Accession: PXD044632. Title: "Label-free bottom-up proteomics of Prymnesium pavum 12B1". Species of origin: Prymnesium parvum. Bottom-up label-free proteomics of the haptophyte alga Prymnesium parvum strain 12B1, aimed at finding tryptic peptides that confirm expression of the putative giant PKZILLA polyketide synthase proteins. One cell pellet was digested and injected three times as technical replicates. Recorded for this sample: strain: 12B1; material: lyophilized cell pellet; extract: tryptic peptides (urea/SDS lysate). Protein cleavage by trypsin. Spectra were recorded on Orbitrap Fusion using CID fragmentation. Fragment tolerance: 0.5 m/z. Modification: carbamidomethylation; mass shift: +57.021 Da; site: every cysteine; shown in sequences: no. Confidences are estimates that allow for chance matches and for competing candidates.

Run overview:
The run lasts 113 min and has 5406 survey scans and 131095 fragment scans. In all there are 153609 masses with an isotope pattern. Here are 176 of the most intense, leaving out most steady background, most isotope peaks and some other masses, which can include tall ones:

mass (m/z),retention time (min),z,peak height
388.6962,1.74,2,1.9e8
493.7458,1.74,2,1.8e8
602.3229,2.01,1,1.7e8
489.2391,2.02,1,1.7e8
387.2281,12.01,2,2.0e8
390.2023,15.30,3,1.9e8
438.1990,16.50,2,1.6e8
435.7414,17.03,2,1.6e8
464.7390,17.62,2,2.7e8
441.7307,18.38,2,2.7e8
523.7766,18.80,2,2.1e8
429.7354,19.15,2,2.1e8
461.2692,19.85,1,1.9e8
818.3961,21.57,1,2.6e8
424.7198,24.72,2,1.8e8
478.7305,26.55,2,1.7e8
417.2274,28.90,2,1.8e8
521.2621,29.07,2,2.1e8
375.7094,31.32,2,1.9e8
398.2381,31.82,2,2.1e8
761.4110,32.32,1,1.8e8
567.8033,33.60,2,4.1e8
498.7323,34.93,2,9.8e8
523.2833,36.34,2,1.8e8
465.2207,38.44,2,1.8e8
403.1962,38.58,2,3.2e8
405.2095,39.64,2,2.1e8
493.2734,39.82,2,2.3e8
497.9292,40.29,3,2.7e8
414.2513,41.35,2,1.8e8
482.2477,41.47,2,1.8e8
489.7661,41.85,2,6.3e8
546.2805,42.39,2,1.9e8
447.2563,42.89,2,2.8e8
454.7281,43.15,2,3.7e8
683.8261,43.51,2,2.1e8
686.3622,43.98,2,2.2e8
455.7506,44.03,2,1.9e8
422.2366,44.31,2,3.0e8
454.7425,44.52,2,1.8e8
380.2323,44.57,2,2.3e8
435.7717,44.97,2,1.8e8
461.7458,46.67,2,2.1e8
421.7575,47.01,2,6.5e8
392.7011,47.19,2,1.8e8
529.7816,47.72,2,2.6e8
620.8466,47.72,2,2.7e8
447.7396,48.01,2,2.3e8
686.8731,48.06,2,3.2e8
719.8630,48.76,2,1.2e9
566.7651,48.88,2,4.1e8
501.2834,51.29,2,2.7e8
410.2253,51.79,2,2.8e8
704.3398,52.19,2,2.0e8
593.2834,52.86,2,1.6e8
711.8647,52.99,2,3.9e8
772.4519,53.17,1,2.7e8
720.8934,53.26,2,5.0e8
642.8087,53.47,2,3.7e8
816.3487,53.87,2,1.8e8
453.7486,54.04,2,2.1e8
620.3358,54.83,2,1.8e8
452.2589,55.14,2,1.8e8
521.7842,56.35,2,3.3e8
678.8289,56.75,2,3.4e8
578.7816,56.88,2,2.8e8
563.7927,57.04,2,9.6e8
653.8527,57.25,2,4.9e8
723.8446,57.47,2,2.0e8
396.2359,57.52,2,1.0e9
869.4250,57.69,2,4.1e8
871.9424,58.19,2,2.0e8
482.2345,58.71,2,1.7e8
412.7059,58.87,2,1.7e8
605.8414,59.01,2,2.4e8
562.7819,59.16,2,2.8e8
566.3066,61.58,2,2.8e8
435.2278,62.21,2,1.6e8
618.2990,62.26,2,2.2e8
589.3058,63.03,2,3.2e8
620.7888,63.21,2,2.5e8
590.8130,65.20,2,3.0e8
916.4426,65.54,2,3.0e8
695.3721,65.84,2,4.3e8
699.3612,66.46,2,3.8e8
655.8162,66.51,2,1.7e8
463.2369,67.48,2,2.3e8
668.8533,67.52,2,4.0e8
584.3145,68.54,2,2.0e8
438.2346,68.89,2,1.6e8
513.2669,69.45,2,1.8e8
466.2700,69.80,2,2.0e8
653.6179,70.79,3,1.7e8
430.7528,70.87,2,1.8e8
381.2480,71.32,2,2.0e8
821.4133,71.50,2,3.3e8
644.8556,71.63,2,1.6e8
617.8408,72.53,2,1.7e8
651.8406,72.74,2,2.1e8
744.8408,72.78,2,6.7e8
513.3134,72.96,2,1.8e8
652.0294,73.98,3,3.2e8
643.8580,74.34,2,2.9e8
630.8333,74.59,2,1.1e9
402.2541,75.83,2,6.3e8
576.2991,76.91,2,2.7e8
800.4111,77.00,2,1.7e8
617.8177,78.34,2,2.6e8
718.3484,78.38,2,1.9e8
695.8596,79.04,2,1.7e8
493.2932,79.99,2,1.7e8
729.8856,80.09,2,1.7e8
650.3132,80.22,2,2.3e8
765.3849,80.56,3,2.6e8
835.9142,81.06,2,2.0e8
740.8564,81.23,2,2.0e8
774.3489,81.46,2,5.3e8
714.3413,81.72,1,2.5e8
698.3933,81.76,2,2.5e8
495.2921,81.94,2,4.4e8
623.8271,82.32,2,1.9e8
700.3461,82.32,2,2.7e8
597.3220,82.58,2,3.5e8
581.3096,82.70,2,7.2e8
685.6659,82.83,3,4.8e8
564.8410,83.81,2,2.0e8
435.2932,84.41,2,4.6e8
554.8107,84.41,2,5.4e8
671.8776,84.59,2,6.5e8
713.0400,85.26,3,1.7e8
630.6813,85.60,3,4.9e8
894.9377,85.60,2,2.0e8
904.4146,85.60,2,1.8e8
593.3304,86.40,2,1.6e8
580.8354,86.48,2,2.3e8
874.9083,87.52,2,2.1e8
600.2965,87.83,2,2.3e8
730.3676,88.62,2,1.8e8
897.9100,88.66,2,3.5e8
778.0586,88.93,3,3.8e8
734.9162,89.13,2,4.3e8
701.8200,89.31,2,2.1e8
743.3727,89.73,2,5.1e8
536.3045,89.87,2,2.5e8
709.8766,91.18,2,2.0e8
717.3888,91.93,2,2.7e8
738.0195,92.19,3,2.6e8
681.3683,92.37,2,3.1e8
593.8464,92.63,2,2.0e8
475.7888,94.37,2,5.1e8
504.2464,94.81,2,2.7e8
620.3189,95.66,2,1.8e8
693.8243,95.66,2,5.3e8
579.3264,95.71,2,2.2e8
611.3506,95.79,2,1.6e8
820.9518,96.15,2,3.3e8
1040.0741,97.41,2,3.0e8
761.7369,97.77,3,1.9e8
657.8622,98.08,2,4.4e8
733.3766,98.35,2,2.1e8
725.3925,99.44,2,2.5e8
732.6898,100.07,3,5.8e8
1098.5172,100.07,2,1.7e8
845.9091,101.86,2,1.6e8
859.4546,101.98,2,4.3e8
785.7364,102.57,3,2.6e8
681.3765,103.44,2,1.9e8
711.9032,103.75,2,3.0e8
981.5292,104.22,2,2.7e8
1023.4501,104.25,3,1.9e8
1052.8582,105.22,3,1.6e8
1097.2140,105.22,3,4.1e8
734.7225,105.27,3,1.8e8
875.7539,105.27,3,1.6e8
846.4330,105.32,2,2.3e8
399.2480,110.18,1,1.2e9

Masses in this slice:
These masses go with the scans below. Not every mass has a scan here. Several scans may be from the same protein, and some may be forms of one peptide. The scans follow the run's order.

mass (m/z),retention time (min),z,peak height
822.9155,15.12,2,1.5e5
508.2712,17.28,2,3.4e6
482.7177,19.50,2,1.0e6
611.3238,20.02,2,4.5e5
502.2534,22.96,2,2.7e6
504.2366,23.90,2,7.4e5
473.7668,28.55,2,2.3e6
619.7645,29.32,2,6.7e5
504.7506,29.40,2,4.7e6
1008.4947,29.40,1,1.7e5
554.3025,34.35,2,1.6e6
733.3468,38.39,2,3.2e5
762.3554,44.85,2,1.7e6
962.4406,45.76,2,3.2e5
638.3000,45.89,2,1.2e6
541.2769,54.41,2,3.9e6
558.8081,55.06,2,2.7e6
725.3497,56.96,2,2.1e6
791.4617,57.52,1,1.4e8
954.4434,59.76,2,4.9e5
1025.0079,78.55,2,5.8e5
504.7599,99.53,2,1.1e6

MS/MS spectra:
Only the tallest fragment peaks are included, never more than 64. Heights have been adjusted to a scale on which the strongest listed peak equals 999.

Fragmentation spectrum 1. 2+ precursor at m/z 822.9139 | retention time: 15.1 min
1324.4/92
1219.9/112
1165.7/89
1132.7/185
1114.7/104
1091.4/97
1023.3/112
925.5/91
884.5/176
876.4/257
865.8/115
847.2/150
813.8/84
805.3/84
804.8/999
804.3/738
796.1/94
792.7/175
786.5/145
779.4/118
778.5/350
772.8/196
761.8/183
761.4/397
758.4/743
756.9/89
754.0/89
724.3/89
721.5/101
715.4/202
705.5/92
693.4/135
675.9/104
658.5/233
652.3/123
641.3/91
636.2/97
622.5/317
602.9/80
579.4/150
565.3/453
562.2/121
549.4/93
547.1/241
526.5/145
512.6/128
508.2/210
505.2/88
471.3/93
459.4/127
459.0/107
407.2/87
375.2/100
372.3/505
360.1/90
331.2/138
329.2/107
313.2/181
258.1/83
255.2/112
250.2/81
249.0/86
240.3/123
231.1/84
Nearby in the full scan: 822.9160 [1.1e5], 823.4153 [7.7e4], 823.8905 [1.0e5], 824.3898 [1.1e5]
Proposed peptides: {"AAAVAEQQDQATASKR": 0.90}
Fragment ions:
  562.2 y5
  761.4 y7 +QA
  876.4 y8 +D
  1132.7 y10 +QQ
  313.2 b4
  641.3 b7 +AEQ
  884.5 b9 +QD
  372.3 y3-H2O
  622.5 y11-H2O 2+
  778.5 y15-H2O 2+

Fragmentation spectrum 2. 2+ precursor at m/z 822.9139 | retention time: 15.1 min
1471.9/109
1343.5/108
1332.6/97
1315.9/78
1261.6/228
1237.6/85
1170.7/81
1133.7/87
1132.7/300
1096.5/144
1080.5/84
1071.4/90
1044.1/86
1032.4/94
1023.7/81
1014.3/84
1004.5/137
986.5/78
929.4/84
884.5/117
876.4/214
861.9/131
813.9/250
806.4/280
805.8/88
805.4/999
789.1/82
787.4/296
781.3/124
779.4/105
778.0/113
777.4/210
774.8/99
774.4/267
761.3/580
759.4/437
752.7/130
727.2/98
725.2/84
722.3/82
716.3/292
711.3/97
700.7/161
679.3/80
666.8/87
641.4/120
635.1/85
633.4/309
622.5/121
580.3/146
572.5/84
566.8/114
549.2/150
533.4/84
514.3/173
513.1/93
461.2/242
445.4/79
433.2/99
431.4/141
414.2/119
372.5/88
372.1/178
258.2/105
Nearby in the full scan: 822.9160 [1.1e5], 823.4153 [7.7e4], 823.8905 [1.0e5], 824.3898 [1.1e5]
Same precursor as scan 1 and at about the same time. Shared peaks include that scan's b7, b9, y7, y8 and y10.
Proposed peptides: {"AAAVAEQQDQATASKR": 0.99}
Fragment ions:
  461.2 y4
  633.4 y6 +AT
  761.3 y7 +Q
  876.4 y8 +D
  1004.5 y9 +Q
  1132.7 y10 +Q
  566.8 y10 2+
  1261.6 y11 +E
  1332.6 y12 +A
  666.8 y12 2+
  787.4 y15 2+ +AAV
  513.1 b6
  641.4 b7 +Q
  884.5 b9 +QD
  986.5 y9-H2O
  1315.9 y12-NH3
  1237.6 b13-H2O
  813.9 parent-H2O 2+
  1133.7 y10 13C

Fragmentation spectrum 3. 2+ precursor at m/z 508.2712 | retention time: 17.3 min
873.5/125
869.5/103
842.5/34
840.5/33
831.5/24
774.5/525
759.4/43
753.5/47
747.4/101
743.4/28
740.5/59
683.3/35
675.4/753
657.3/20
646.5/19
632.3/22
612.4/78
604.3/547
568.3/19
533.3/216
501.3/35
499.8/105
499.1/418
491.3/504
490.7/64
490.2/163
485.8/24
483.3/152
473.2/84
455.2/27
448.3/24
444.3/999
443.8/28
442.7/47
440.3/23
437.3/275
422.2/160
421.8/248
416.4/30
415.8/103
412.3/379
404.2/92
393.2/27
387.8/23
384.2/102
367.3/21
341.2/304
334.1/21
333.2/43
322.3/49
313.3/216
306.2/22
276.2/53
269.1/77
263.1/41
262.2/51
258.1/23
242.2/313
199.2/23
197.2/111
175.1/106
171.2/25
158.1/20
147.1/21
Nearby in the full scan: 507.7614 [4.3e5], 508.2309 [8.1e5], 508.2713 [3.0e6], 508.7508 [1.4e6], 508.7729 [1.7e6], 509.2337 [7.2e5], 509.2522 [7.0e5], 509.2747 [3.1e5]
Proposed peptides: {"AAVVAAEQEK": 0.99}
Fragment ions:
  147.1 y1 +K
  276.2 y2 +E
  404.2 y3 +Q
  533.3 y4 +E
  604.3 y5 +A
  675.4 y6 +A
  774.5 y7 +V
  387.8 y7 2+
  873.5 y8 +V
  437.3 y8 2+
  242.2 b3 +AAV
  341.2 b4 +V
  412.3 b5 +A
  483.3 b6 +A
  612.4 b7 +E
  740.5 b8 +Q
  869.5 b9 +E
  258.1 y2-H2O
  657.3 y6-H2O
  313.3 a4
  499.1 parent-H2O 2+

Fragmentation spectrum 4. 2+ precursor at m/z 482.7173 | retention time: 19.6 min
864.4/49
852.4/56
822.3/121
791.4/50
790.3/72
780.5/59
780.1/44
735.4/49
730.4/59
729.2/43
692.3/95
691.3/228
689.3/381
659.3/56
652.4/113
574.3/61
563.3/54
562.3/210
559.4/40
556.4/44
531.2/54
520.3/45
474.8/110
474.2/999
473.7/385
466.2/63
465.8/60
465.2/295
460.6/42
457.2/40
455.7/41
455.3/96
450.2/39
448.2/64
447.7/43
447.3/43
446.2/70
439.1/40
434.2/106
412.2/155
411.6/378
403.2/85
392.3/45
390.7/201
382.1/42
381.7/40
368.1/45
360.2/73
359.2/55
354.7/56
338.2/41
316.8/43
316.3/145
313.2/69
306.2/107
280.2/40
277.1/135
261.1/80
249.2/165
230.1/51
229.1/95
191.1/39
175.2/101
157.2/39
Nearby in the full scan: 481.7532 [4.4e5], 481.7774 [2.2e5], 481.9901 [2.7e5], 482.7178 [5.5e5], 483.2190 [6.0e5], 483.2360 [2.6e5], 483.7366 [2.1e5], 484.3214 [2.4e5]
Proposed peptides: {"AAMEQQMR": 0.99}
Fragment ions:
  175.2 y1 +R
  306.2 y2 +M
  434.2 y3 +Q
  562.3 y4 +Q
  691.3 y5 +E
  822.3 y6 +M
  411.6 y6 2+
  403.2 b4
  531.2 b5 +Q
  659.3 b6 +Q
  790.3 b7 +M
  157.2 y1-H2O
  473.7 parent-H2O 2+
  563.3 y4 13C
  692.3 y5 13C

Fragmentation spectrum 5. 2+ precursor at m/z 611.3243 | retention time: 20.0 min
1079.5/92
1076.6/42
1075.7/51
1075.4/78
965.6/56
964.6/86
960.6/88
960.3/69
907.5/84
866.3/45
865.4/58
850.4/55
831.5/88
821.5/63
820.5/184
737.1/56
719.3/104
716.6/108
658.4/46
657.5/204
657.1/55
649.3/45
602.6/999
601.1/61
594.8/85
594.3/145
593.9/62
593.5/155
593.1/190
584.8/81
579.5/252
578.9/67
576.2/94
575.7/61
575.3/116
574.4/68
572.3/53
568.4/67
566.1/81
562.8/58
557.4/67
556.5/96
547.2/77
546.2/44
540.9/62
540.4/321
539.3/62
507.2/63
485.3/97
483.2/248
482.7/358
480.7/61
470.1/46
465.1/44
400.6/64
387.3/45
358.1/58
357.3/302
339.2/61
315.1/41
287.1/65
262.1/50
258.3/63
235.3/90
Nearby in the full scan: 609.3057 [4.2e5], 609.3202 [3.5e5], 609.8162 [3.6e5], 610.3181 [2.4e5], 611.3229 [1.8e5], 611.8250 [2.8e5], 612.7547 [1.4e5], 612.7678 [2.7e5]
Proposed peptides: {"AADGSYTAKPIK": 0.99}
Fragment ions:
  357.3 y3 +PIK
  485.3 y4 +K
  556.5 y5 +A
  657.5 y6 +T
  820.5 y7 +Y
  907.5 y8 +S
  964.6 y9 +G
  482.7 y9 2+
  1079.5 y10 +D
  540.4 y10 2+
  258.3 b3 +AAD
  315.1 b4 +G
  865.4 b9
  1075.4 b11 +PI
  339.2 y3-H2O
  539.3 y5-NH3
  547.2 b6-H2O
  719.3 b8-H2O
  287.1 a4
  602.6 parent-H2O 2+
  358.1 y3 13C
  658.4 y6 13C
  821.5 y7 13C
  965.6 y9 13C

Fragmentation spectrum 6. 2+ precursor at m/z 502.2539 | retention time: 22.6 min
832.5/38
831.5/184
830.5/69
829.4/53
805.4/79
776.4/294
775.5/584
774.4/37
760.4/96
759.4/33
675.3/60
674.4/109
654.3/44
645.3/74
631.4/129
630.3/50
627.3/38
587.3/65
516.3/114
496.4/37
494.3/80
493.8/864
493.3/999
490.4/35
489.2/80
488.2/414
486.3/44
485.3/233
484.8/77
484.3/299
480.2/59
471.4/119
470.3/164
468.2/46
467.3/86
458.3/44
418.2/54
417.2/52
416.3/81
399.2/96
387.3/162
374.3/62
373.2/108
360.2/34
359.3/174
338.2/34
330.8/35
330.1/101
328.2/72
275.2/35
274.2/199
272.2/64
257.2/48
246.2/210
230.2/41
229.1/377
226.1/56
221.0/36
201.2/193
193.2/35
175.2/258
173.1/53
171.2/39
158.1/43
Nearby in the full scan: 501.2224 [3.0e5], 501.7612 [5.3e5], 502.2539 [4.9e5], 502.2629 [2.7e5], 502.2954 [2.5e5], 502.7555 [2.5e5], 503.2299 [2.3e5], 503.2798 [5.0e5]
Proposed peptides: {"VETSVESPR": 0.99}
Fragment ions:
  175.2 y1 +R
  272.2 y2 +P
  359.3 y3 +S
  488.2 y4 +E
  587.3 y5 +V
  674.4 y6 +S
  775.5 y7 +T
  229.1 b2 +VE
  330.1 b3 +T
  417.2 b4 +S
  516.3 b5 +V
  645.3 b6 +E
  829.4 b8 +SP
  158.1 y1-NH3
  470.3 y4-H2O
  399.2 b4-H2O
  627.3 b6-H2O
  201.2 a2
  493.3 parent-H2O 2+
  360.2 y3 13C
  489.2 y4 13C
  675.3 y6 13C
  776.4 y7 13C

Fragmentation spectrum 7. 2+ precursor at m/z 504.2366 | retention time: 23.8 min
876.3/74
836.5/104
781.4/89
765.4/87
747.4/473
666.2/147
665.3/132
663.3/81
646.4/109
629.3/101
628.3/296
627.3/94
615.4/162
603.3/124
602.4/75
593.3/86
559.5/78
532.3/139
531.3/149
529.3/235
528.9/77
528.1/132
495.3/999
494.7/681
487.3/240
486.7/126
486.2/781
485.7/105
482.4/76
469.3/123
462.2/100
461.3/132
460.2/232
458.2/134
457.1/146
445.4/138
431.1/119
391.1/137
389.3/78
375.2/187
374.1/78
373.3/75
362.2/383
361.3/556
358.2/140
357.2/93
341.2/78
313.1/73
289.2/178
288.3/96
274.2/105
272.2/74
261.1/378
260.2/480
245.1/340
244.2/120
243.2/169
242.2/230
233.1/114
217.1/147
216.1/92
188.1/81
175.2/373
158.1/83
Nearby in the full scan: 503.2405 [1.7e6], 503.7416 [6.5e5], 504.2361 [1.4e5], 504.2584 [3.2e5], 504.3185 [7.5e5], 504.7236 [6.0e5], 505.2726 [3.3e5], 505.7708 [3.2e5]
Proposed peptides: {"METSVESPK": 0.99}
Fragment ions:
  460.2 y4
  559.5 y5 +V
  646.4 y6 +S
  747.4 y7 +T
  374.1 y7 2+
  876.3 y8 +E
  313.1 y3-H2O
  431.1 b4-H2O
  233.1 a2
  495.3 parent-H2O 2+

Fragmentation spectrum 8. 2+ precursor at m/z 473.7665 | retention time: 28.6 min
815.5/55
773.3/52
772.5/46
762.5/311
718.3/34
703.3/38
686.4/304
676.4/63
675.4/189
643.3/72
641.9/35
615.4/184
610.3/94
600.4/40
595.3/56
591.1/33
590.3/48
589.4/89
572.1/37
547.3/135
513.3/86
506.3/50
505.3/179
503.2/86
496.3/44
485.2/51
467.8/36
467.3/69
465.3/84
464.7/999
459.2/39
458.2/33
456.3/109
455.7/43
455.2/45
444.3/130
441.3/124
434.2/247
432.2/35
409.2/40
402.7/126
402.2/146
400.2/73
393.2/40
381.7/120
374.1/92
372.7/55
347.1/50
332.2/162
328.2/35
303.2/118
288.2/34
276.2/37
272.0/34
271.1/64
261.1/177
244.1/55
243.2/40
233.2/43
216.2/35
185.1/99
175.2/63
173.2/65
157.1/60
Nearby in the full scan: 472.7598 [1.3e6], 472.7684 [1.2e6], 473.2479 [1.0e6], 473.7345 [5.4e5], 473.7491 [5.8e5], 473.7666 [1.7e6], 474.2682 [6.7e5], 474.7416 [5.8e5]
Proposed peptides: {"LASQLSATR": 0.99}
Fragment ions:
  175.2 y1 +R
  276.2 y2 +T
  347.1 y3 +A
  434.2 y4 +S
  547.3 y5 +L
  675.4 y6 +Q
  762.5 y7 +S
  381.7 y7 2+
  185.1 b2 +LA
  400.2 b4 +SQ
  513.3 b5 +L
  600.4 b6 +S
  772.5 b8 +AT
  815.5 y8-H2O
  496.3 b5-NH3
  244.1 a3
  464.7 parent-H2O 2+
  676.4 y6 13C

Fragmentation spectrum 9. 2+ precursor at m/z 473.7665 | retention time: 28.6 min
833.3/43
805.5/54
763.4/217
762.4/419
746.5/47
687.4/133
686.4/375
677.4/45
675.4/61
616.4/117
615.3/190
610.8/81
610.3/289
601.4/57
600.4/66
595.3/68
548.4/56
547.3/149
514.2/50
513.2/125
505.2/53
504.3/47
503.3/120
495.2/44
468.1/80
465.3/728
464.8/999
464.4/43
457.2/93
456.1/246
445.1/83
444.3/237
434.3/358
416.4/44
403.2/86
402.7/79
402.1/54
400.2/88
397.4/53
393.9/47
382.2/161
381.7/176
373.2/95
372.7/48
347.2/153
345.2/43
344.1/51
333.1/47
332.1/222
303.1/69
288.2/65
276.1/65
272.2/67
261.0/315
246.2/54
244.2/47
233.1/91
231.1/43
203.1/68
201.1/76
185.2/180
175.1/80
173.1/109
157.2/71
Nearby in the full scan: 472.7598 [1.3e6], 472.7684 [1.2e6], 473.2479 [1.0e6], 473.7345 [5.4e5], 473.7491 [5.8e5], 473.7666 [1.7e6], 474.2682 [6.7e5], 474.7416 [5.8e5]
Same precursor as scan 8 and at about the same time. The peaks in common include scan 8's y1, y2, y3, y4, y5, y6, y7 and y7 2+.
Proposed peptides: {"LASQLSATR": 0.99}
Fragment ions:
  175.1 y1 +R
  276.1 y2 +T
  347.2 y3 +A
  434.3 y4 +S
  547.3 y5 +L
  675.4 y6 +Q
  762.4 y7 +S
  381.7 y7 2+
  833.3 y8 +A
  185.2 b2 +LA
  272.2 b3 +S
  400.2 b4 +Q
  513.2 b5 +L
  600.4 b6 +S
  382.2 b4-H2O
  495.2 b5-H2O
  244.2 a3
  464.8 parent-H2O 2+
  514.2 b5 13C
  548.4 y5 13C
  763.4 y7 13C

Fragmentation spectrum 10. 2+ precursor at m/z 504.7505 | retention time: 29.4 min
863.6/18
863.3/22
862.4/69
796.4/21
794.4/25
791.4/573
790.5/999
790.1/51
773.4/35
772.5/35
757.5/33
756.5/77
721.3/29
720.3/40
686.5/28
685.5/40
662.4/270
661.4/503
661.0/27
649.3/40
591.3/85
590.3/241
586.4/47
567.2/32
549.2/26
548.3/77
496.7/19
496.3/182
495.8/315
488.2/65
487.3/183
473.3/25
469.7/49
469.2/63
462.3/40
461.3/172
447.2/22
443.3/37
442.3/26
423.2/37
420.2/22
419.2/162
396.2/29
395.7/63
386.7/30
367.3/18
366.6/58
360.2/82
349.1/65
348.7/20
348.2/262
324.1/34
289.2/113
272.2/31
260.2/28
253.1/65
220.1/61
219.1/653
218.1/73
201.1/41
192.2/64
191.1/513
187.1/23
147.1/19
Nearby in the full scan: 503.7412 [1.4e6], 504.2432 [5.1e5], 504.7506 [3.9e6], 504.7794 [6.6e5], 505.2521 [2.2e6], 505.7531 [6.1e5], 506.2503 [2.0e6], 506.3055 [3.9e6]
Proposed peptides: {"AFEAETAAAK": 0.99}
Fragment ions:
  147.1 y1 +K
  218.1 y2 +A
  289.2 y3 +A
  360.2 y4 +A
  461.3 y5 +T
  590.3 y6 +E
  661.4 y7 +A
  790.5 y8 +E
  219.1 b2 +AF
  348.2 b3 +E
  419.2 b4 +A
  548.3 b5 +E
  649.3 b6 +T
  720.3 b7 +A
  862.4 b9 +AA
  272.2 y3-NH3
  443.3 y5-H2O
  772.5 y8-H2O
  191.1 a2
  495.8 parent-H2O 2+
  420.2 b4 13C
  462.3 y5 13C
  549.2 b5 13C
  591.3 y6 13C
  662.4 y7 13C
  863.3 b9 13C

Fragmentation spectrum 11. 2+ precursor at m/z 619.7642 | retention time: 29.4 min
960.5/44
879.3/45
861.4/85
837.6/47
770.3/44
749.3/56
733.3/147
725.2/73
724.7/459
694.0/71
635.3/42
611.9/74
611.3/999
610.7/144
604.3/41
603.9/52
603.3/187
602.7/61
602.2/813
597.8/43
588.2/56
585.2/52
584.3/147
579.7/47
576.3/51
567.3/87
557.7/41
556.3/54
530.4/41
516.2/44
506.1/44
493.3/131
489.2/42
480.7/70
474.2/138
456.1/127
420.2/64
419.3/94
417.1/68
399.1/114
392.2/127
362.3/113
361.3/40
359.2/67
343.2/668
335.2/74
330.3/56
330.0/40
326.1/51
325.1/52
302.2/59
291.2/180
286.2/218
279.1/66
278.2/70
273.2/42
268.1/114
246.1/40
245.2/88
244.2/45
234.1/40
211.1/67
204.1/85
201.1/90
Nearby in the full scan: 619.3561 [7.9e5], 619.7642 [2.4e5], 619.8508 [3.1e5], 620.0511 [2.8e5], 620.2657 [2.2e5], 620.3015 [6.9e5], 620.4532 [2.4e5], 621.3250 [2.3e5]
Proposed peptides: {"YDVQEDEQGR": 0.99}
Fragment ions:
  733.3 y6
  861.4 y7 +Q
  960.5 y8 +V
  506.1 b4
  635.3 b5 +E
  879.3 b7 +DE
  343.2 y3-NH3
  610.7 parent-H2O 2+

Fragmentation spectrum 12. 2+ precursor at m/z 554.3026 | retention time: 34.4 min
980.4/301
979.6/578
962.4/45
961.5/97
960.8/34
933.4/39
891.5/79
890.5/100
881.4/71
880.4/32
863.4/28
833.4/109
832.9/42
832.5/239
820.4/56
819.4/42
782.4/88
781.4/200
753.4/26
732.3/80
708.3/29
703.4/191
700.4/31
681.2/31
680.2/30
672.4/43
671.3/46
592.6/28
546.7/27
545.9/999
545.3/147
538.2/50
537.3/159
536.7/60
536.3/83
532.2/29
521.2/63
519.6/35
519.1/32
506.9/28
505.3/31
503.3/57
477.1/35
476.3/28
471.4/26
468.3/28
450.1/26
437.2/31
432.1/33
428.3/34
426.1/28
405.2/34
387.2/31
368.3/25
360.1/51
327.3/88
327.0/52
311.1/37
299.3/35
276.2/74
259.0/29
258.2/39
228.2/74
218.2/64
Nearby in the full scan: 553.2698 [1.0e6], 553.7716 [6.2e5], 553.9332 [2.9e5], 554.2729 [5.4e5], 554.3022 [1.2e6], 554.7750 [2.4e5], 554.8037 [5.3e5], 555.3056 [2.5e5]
Proposed peptides: {"KFEAETLAAK": 0.99}
Fragment ions:
  218.2 y2 +AK
  503.3 y5 +TLA
  703.4 y7 +AE
  832.5 y8 +E
  979.6 y9 +F
  276.2 b2 +KF
  405.2 b3 +E
  476.3 b4 +A
  819.4 b7 +ETL
  890.5 b8 +A
  961.5 b9 +A
  258.2 b2-H2O
  387.2 b3-H2O
  545.3 parent-H2O 2+
  962.4 b9 13C
  980.4 y9 13C

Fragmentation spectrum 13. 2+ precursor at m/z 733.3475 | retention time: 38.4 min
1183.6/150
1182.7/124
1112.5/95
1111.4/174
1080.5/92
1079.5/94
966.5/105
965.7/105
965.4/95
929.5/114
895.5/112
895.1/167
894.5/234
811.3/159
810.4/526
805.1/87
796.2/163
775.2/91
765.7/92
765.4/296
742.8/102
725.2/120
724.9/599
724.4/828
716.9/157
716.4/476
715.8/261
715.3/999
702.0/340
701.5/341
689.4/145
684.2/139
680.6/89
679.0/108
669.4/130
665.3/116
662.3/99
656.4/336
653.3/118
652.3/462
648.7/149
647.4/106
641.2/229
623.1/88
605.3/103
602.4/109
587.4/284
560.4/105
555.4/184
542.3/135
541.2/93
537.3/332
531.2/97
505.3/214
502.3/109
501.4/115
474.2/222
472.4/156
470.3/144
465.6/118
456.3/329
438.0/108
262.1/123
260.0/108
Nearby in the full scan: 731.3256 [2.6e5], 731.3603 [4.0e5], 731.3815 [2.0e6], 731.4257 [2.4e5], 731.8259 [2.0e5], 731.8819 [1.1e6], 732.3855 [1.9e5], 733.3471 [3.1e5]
Proposed peptides: {"LATTNAELDQM(ox)SR": 0.99}
Fragment ions:
  262.1 y2 +SR
  537.3 y4 +QM(ox)
  652.3 y5 +D
  765.4 y6 +L
  894.5 y7 +E
  965.4 y8 +A
  1079.5 y9 +N
  501.4 b5
  701.5 b7 +AE
  929.5 b9 +LD
  555.4 b6-NH3
  724.4 parent-H2O 2+
  653.3 y5 13C

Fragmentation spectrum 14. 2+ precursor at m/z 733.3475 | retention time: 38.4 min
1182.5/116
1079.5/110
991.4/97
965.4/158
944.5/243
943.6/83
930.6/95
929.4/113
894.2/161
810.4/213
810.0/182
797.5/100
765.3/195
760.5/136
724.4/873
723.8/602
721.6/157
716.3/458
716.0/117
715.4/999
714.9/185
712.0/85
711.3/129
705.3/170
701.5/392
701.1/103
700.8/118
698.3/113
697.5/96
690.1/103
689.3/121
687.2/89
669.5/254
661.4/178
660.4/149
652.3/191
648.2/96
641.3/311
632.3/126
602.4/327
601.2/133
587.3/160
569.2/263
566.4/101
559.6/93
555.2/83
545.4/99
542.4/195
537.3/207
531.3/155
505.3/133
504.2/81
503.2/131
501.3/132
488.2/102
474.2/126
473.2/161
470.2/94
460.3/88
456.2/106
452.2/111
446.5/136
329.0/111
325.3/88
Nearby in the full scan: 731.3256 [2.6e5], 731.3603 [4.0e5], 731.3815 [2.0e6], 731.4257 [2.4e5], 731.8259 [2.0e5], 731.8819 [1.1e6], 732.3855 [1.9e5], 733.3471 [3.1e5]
The same precursor as scan 13 and at about the same time. Shared peaks include that scan's b5, b7, b9, y4, y5, y6, y8 and y9.
Proposed peptides: {"LATTNAELDQM(ox)SR": 0.99}
Fragment ions:
  537.3 y4
  652.3 y5 +D
  765.3 y6 +L
  965.4 y8 +AE
  1079.5 y9 +N
  641.3 y11 2+ +TT
  501.3 b5
  701.5 b7 +AE
  929.4 b9 +LD
  724.4 parent-H2O 2+

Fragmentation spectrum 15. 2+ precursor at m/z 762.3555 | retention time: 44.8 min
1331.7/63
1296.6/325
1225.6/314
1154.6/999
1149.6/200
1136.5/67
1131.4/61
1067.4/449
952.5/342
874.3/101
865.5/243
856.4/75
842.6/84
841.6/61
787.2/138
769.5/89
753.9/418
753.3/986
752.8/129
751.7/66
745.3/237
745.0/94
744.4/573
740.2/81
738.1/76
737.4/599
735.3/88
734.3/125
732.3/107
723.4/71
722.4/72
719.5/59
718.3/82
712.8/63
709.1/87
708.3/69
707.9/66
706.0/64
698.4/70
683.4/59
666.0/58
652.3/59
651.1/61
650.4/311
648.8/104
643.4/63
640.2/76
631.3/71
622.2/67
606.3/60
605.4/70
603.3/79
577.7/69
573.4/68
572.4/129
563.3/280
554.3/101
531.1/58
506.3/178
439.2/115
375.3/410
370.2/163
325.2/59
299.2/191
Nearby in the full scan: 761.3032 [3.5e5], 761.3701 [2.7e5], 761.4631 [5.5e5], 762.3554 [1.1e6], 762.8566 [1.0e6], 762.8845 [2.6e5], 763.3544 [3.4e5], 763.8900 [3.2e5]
Proposed peptides: {"INAASDSQSSGMSLR": 0.99}
Fragment ions:
  375.3 y3 +SLR
  506.3 y4 +M
  563.3 y5 +G
  650.4 y6 +S
  737.4 y7 +S
  865.5 y8 +Q
  952.5 y9 +S
  1067.4 y10 +D
  1154.6 y11 +S
  577.7 y11 2+
  1225.6 y12 +A
  1296.6 y13 +A
  648.8 y13 2+
  706.0 y14 2+ +N
  299.2 b3 +INA
  370.2 b4 +A
  572.4 b6 +SD
  787.2 b8 +SQ
  874.3 b9 +S
  1149.6 b12 +SGM
  1136.5 y11-H2O
  439.2 b5-H2O
  554.3 b6-H2O
  769.5 b8-H2O
  856.4 b9-H2O
  1331.7 b14-H2O
  631.3 a7
  753.3 parent-H2O 2+

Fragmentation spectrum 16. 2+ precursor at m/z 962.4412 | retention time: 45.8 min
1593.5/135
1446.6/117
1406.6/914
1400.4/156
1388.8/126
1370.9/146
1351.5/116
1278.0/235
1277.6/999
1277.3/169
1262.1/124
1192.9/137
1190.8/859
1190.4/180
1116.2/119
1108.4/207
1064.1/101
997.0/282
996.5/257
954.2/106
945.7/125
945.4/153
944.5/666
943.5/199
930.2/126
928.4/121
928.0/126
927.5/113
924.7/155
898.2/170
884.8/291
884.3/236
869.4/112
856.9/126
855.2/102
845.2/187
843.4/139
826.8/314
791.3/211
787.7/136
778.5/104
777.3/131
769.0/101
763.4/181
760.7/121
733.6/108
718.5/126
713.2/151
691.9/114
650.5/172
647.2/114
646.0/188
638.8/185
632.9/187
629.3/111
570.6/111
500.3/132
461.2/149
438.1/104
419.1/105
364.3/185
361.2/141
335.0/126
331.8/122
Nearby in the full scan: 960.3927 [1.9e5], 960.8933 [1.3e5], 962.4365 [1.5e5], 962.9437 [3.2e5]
Proposed peptides: {"TETSVESPQM(ox)GTSIESPK": 0.90}
Fragment ions:
  1190.8 y11
  1277.6 y12 +S
  1406.6 y13 +E
  419.1 b4
  1351.5 b13
  1593.5 b15 +IE
  500.3 b5-H2O
  629.3 b6-H2O
  1446.6 b14-H2O

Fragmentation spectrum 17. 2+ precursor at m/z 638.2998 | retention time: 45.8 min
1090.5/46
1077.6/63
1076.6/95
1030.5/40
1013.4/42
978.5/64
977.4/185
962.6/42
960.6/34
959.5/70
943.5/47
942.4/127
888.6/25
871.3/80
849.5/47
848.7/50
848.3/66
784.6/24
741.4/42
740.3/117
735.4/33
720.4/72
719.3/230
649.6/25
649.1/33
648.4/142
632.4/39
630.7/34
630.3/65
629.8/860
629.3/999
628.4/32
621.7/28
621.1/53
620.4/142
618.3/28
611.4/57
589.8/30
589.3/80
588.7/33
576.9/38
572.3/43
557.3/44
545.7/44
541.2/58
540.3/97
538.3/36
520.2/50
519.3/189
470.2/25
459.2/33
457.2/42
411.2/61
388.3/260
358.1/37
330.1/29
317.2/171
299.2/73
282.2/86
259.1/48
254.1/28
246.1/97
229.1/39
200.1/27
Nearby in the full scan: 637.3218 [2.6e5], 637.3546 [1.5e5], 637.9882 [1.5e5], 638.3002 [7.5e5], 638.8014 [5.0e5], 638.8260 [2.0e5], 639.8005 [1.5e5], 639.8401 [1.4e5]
Proposed peptides: {"QAVEEAEMAAAR": 0.99}
Fragment ions:
  246.1 y2 +AR
  317.2 y3 +A
  388.3 y4 +A
  519.3 y5 +M
  648.4 y6 +E
  719.3 y7 +A
  977.4 y9 +EE
  1076.6 y10 +V
  200.1 b2 +QA
  557.3 b5 +VEE
  628.4 b6 +A
  1030.5 b10
  229.1 y2-NH3
  282.2 b3-NH3
  411.2 b4-NH3
  540.3 b5-NH3
  740.3 b7-NH3
  871.3 b8-NH3
  942.4 b9-NH3
  1013.4 b10-NH3
  629.3 parent-H2O 2+
  520.2 y5 13C
  720.4 y7 13C
  741.4 b7-NH3 13C
  943.5 b9-NH3 13C
  978.5 y9 13C
  1077.6 y10 13C

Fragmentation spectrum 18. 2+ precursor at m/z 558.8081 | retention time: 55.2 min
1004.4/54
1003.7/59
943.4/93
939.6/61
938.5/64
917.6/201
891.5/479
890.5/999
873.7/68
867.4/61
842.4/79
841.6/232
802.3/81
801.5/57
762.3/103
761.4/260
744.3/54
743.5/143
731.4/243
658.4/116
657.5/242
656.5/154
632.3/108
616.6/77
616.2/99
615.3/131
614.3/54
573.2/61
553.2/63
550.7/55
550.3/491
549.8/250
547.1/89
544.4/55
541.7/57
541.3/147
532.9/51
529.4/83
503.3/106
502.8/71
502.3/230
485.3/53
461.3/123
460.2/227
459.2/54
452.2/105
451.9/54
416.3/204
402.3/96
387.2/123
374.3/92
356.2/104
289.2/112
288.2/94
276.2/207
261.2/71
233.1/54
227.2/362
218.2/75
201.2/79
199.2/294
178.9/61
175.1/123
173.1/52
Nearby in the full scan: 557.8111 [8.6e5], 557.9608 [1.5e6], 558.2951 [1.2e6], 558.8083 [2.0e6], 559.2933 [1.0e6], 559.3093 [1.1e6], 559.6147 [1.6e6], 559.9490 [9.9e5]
Proposed peptides: {"LLEEETLAAK": 0.99}
Fragment ions:
  218.2 y2 +AK
  289.2 y3 +A
  402.3 y4 +L
  503.3 y5 +T
  632.3 y6 +E
  761.4 y7 +E
  890.5 y8 +E
  1003.7 y9 +L
  502.3 y9 2+
  227.2 b2 +LL
  356.2 b3 +E
  201.2 y2-NH3
  615.3 y6-NH3
  199.2 a2
  550.3 parent-H2O 2+
  762.3 y7 13C
  891.5 y8 13C

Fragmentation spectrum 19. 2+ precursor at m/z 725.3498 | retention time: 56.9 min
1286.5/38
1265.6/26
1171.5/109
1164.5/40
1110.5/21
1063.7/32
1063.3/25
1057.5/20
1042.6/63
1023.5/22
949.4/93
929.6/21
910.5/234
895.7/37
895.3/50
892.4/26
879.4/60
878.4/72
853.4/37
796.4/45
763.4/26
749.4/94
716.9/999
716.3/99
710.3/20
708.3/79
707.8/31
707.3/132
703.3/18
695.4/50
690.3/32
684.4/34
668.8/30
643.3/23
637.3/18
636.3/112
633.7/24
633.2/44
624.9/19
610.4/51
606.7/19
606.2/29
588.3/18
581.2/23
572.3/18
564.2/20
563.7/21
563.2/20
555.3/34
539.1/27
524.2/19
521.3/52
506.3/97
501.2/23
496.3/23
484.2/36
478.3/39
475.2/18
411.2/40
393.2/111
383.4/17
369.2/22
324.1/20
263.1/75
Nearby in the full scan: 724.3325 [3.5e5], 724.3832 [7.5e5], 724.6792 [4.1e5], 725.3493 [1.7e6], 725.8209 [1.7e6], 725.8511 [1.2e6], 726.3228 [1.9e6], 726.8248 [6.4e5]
Relative to scan 13, this peptide measures about 16.00 Da lighter. Shared peaks include scan 13's b5 and b9. Moved by the same mass: scan 13's y4 to 521.3, y5 to 636.3, y6 to 749.4, y7 to 878.4, y8 to 949.4.
Proposed peptides: {"LATTNAELDQMSR": 0.99}
Fragment ions:
  393.2 y3 +MSR
  521.3 y4 +Q
  636.3 y5 +D
  749.4 y6 +L
  878.4 y7 +E
  949.4 y8 +A
  1164.5 y10 +TN
  1265.6 y11 +T
  501.2 b5
  572.3 b6 +A
  929.6 b9 +ELD
  1057.5 b10 +Q
  369.2 b4-H2O
  484.2 b5-NH3
  555.3 b6-NH3
  684.4 b7-NH3
  796.4 b8-H2O
  1171.5 b11-NH3
  716.3 parent-H2O 2+
  637.3 y5 13C

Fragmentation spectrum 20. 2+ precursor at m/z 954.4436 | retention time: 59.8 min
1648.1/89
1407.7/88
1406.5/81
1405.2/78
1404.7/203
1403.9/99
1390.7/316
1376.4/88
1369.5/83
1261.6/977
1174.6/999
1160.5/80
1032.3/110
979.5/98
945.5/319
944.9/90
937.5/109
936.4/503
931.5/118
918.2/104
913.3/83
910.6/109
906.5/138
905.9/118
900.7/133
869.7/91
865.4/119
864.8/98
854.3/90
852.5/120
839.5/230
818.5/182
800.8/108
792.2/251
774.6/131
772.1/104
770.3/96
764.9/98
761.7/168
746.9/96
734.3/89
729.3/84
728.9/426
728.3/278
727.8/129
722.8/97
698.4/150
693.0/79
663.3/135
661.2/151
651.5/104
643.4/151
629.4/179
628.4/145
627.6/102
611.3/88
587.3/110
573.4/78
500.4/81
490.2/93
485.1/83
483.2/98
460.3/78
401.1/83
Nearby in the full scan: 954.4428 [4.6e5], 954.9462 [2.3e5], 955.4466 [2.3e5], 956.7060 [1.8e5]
Compared with scan 16, the neutral mass is about 16.00 Da lighter. Shifted by that mass: that scan's y11 to 1174.6, y12 to 1261.6, y13 to 1390.7.
Proposed peptides: {"TETSVESPQMGTSIESPK": 0.90}
Fragment ions:
  460.3 y4
  573.4 y5 +I
  818.5 y8 +GTS
  1174.6 y11 +PQM
  1261.6 y12 +S
  1390.7 y13 +E
  839.5 y16 2+ +TSV
  734.3 b7
  643.4 y6-NH3
  401.1 b4-H2O
  629.4 b6-H2O
  931.5 y9-H2O or a9
  945.5 parent-H2O 2+

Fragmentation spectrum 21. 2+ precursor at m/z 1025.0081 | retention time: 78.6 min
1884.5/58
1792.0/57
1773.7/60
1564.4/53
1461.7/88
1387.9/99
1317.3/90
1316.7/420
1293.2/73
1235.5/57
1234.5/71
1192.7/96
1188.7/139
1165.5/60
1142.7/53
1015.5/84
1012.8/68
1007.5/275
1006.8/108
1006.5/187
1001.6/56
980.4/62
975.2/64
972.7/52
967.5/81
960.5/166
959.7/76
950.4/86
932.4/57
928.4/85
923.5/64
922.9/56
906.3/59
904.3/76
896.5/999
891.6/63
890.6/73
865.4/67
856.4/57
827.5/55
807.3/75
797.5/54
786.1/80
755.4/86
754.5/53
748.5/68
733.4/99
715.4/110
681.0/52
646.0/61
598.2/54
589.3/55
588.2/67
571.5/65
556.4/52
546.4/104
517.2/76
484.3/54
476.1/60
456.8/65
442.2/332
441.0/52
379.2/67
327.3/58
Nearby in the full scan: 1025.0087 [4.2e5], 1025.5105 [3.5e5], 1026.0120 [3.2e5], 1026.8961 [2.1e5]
Proposed peptides: {"EQPPPLAPEPTISEPSMTK": 0.90}
Fragment ions:
  379.2 y3 +MTK
  1316.7 y12
  1387.9 y13 +A
  1792.0 y17
  896.5 y17 2+
  960.5 y18 2+ +Q
  733.4 b7
  959.7 b9 +PE
  715.4 b7-H2O
  327.3 a3

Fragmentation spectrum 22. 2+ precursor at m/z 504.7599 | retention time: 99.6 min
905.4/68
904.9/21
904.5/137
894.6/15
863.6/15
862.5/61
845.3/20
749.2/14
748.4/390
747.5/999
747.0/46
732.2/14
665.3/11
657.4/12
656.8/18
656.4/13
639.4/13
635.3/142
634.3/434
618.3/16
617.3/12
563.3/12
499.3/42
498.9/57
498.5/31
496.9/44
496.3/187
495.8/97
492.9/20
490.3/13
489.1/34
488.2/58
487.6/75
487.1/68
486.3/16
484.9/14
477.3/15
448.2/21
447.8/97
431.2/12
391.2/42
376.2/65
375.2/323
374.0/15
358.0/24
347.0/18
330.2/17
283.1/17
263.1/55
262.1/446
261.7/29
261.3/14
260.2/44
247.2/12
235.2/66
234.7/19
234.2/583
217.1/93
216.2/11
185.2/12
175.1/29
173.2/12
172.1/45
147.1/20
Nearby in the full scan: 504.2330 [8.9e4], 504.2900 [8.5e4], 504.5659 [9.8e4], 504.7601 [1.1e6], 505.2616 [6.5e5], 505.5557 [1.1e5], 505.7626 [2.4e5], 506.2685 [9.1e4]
Proposed peptides: {"NFIQDMLK": 0.99}
Fragment ions:
  260.2 y2 +LK
  391.2 y3 +M
  634.3 y5 +QD
  747.5 y6 +I
  447.8 y7 2+ +F
  262.1 b2 +NF
  375.2 b3 +I
  862.5 b7
  358.0 b3-NH3
  845.3 b7-NH3
  234.2 a2
  495.8 parent-H2O 2+
  376.2 b3 13C
  635.3 y5 13C
  748.4 y6 13C
  863.6 b7 13C

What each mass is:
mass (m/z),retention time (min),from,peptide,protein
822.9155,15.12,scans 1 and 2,AAAVAEQQDQATASKR,Uncharacterized protein (A0AB34JCY3)
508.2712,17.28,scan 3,AAVVAAEQEK,Uncharacterized protein (A0AB34JCY3)
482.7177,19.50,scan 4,AAMEQQMR,Uncharacterized protein (A0AB34JCY3)
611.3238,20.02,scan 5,AADGSYTAKPIK,RING-type E3 ubiquitin transferase (A0AB34J660)
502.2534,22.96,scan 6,VETSVESPR,Uncharacterized protein (A0AB34JCY3)
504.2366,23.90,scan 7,METSVESPK,Uncharacterized protein (A0AB34JCY3)
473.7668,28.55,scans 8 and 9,LASQLSATR,Uncharacterized protein (A0AB34JCY3)
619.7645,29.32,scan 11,YDVQEDEQGR,RING-type E3 ubiquitin transferase (A0AB34J660)
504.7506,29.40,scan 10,AFEAETAAAK,Uncharacterized protein (A0AB34JCY3)
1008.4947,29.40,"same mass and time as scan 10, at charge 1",AFEAETAAAK,Uncharacterized protein (A0AB34JCY3)
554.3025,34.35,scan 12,KFEAETLAAK,Uncharacterized protein (A0AB34JCY3)
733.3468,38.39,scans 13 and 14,LATTNAELDQM(ox)SR,Uncharacterized protein (A0AB34JCY3)
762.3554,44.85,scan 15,INAASDSQSSGMSLR,Uncharacterized protein (A0AB34JCY3)
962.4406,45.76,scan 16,TETSVESPQM(ox)GTSIESPK,Uncharacterized protein (A0AB34JCY3)
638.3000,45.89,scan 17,QAVEEAEMAAAR,Uncharacterized protein (A0AB34JCY3)
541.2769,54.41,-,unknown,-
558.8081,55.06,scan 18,LLEEETLAAK,Uncharacterized protein (A0AB34JCY3)
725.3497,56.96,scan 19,LATTNAELDQMSR,Uncharacterized protein (A0AB34JCY3)
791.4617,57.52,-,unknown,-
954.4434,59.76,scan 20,TETSVESPQMGTSIESPK,Uncharacterized protein (A0AB34JCY3)
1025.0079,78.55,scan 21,EQPPPLAPEPTISEPSMTK,Uncharacterized protein (A0AB34JCY3)
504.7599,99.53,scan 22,NFIQDMLK,Uncharacterized protein (A0AB34JCY3)

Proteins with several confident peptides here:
- Scans 1, 2, 3, 4, 6, 7, 8, 9, 10, 12, 13, 14, 15, 16, 17, 18, 19, 20, 21 and 22: 15 peptides of Uncharacterized protein (AB1Y20_001093, A0AB34JCY3). These scans cover residues 134-152, 199-208, 281-302, 410-419, 519-528, 734-749, 873-881, 927-944, 954-962, 1045-1052, 1073-1087, 1180-1188, 1199-1206 and 1336-1348 of its 1360 residues.
- Scans 5 and 11: 2 peptides of RING-type E3 ubiquitin transferase (AB1Y20_003868, A0AB34J660). These scans cover residues 251-262 and 534-543 of its 547 residues.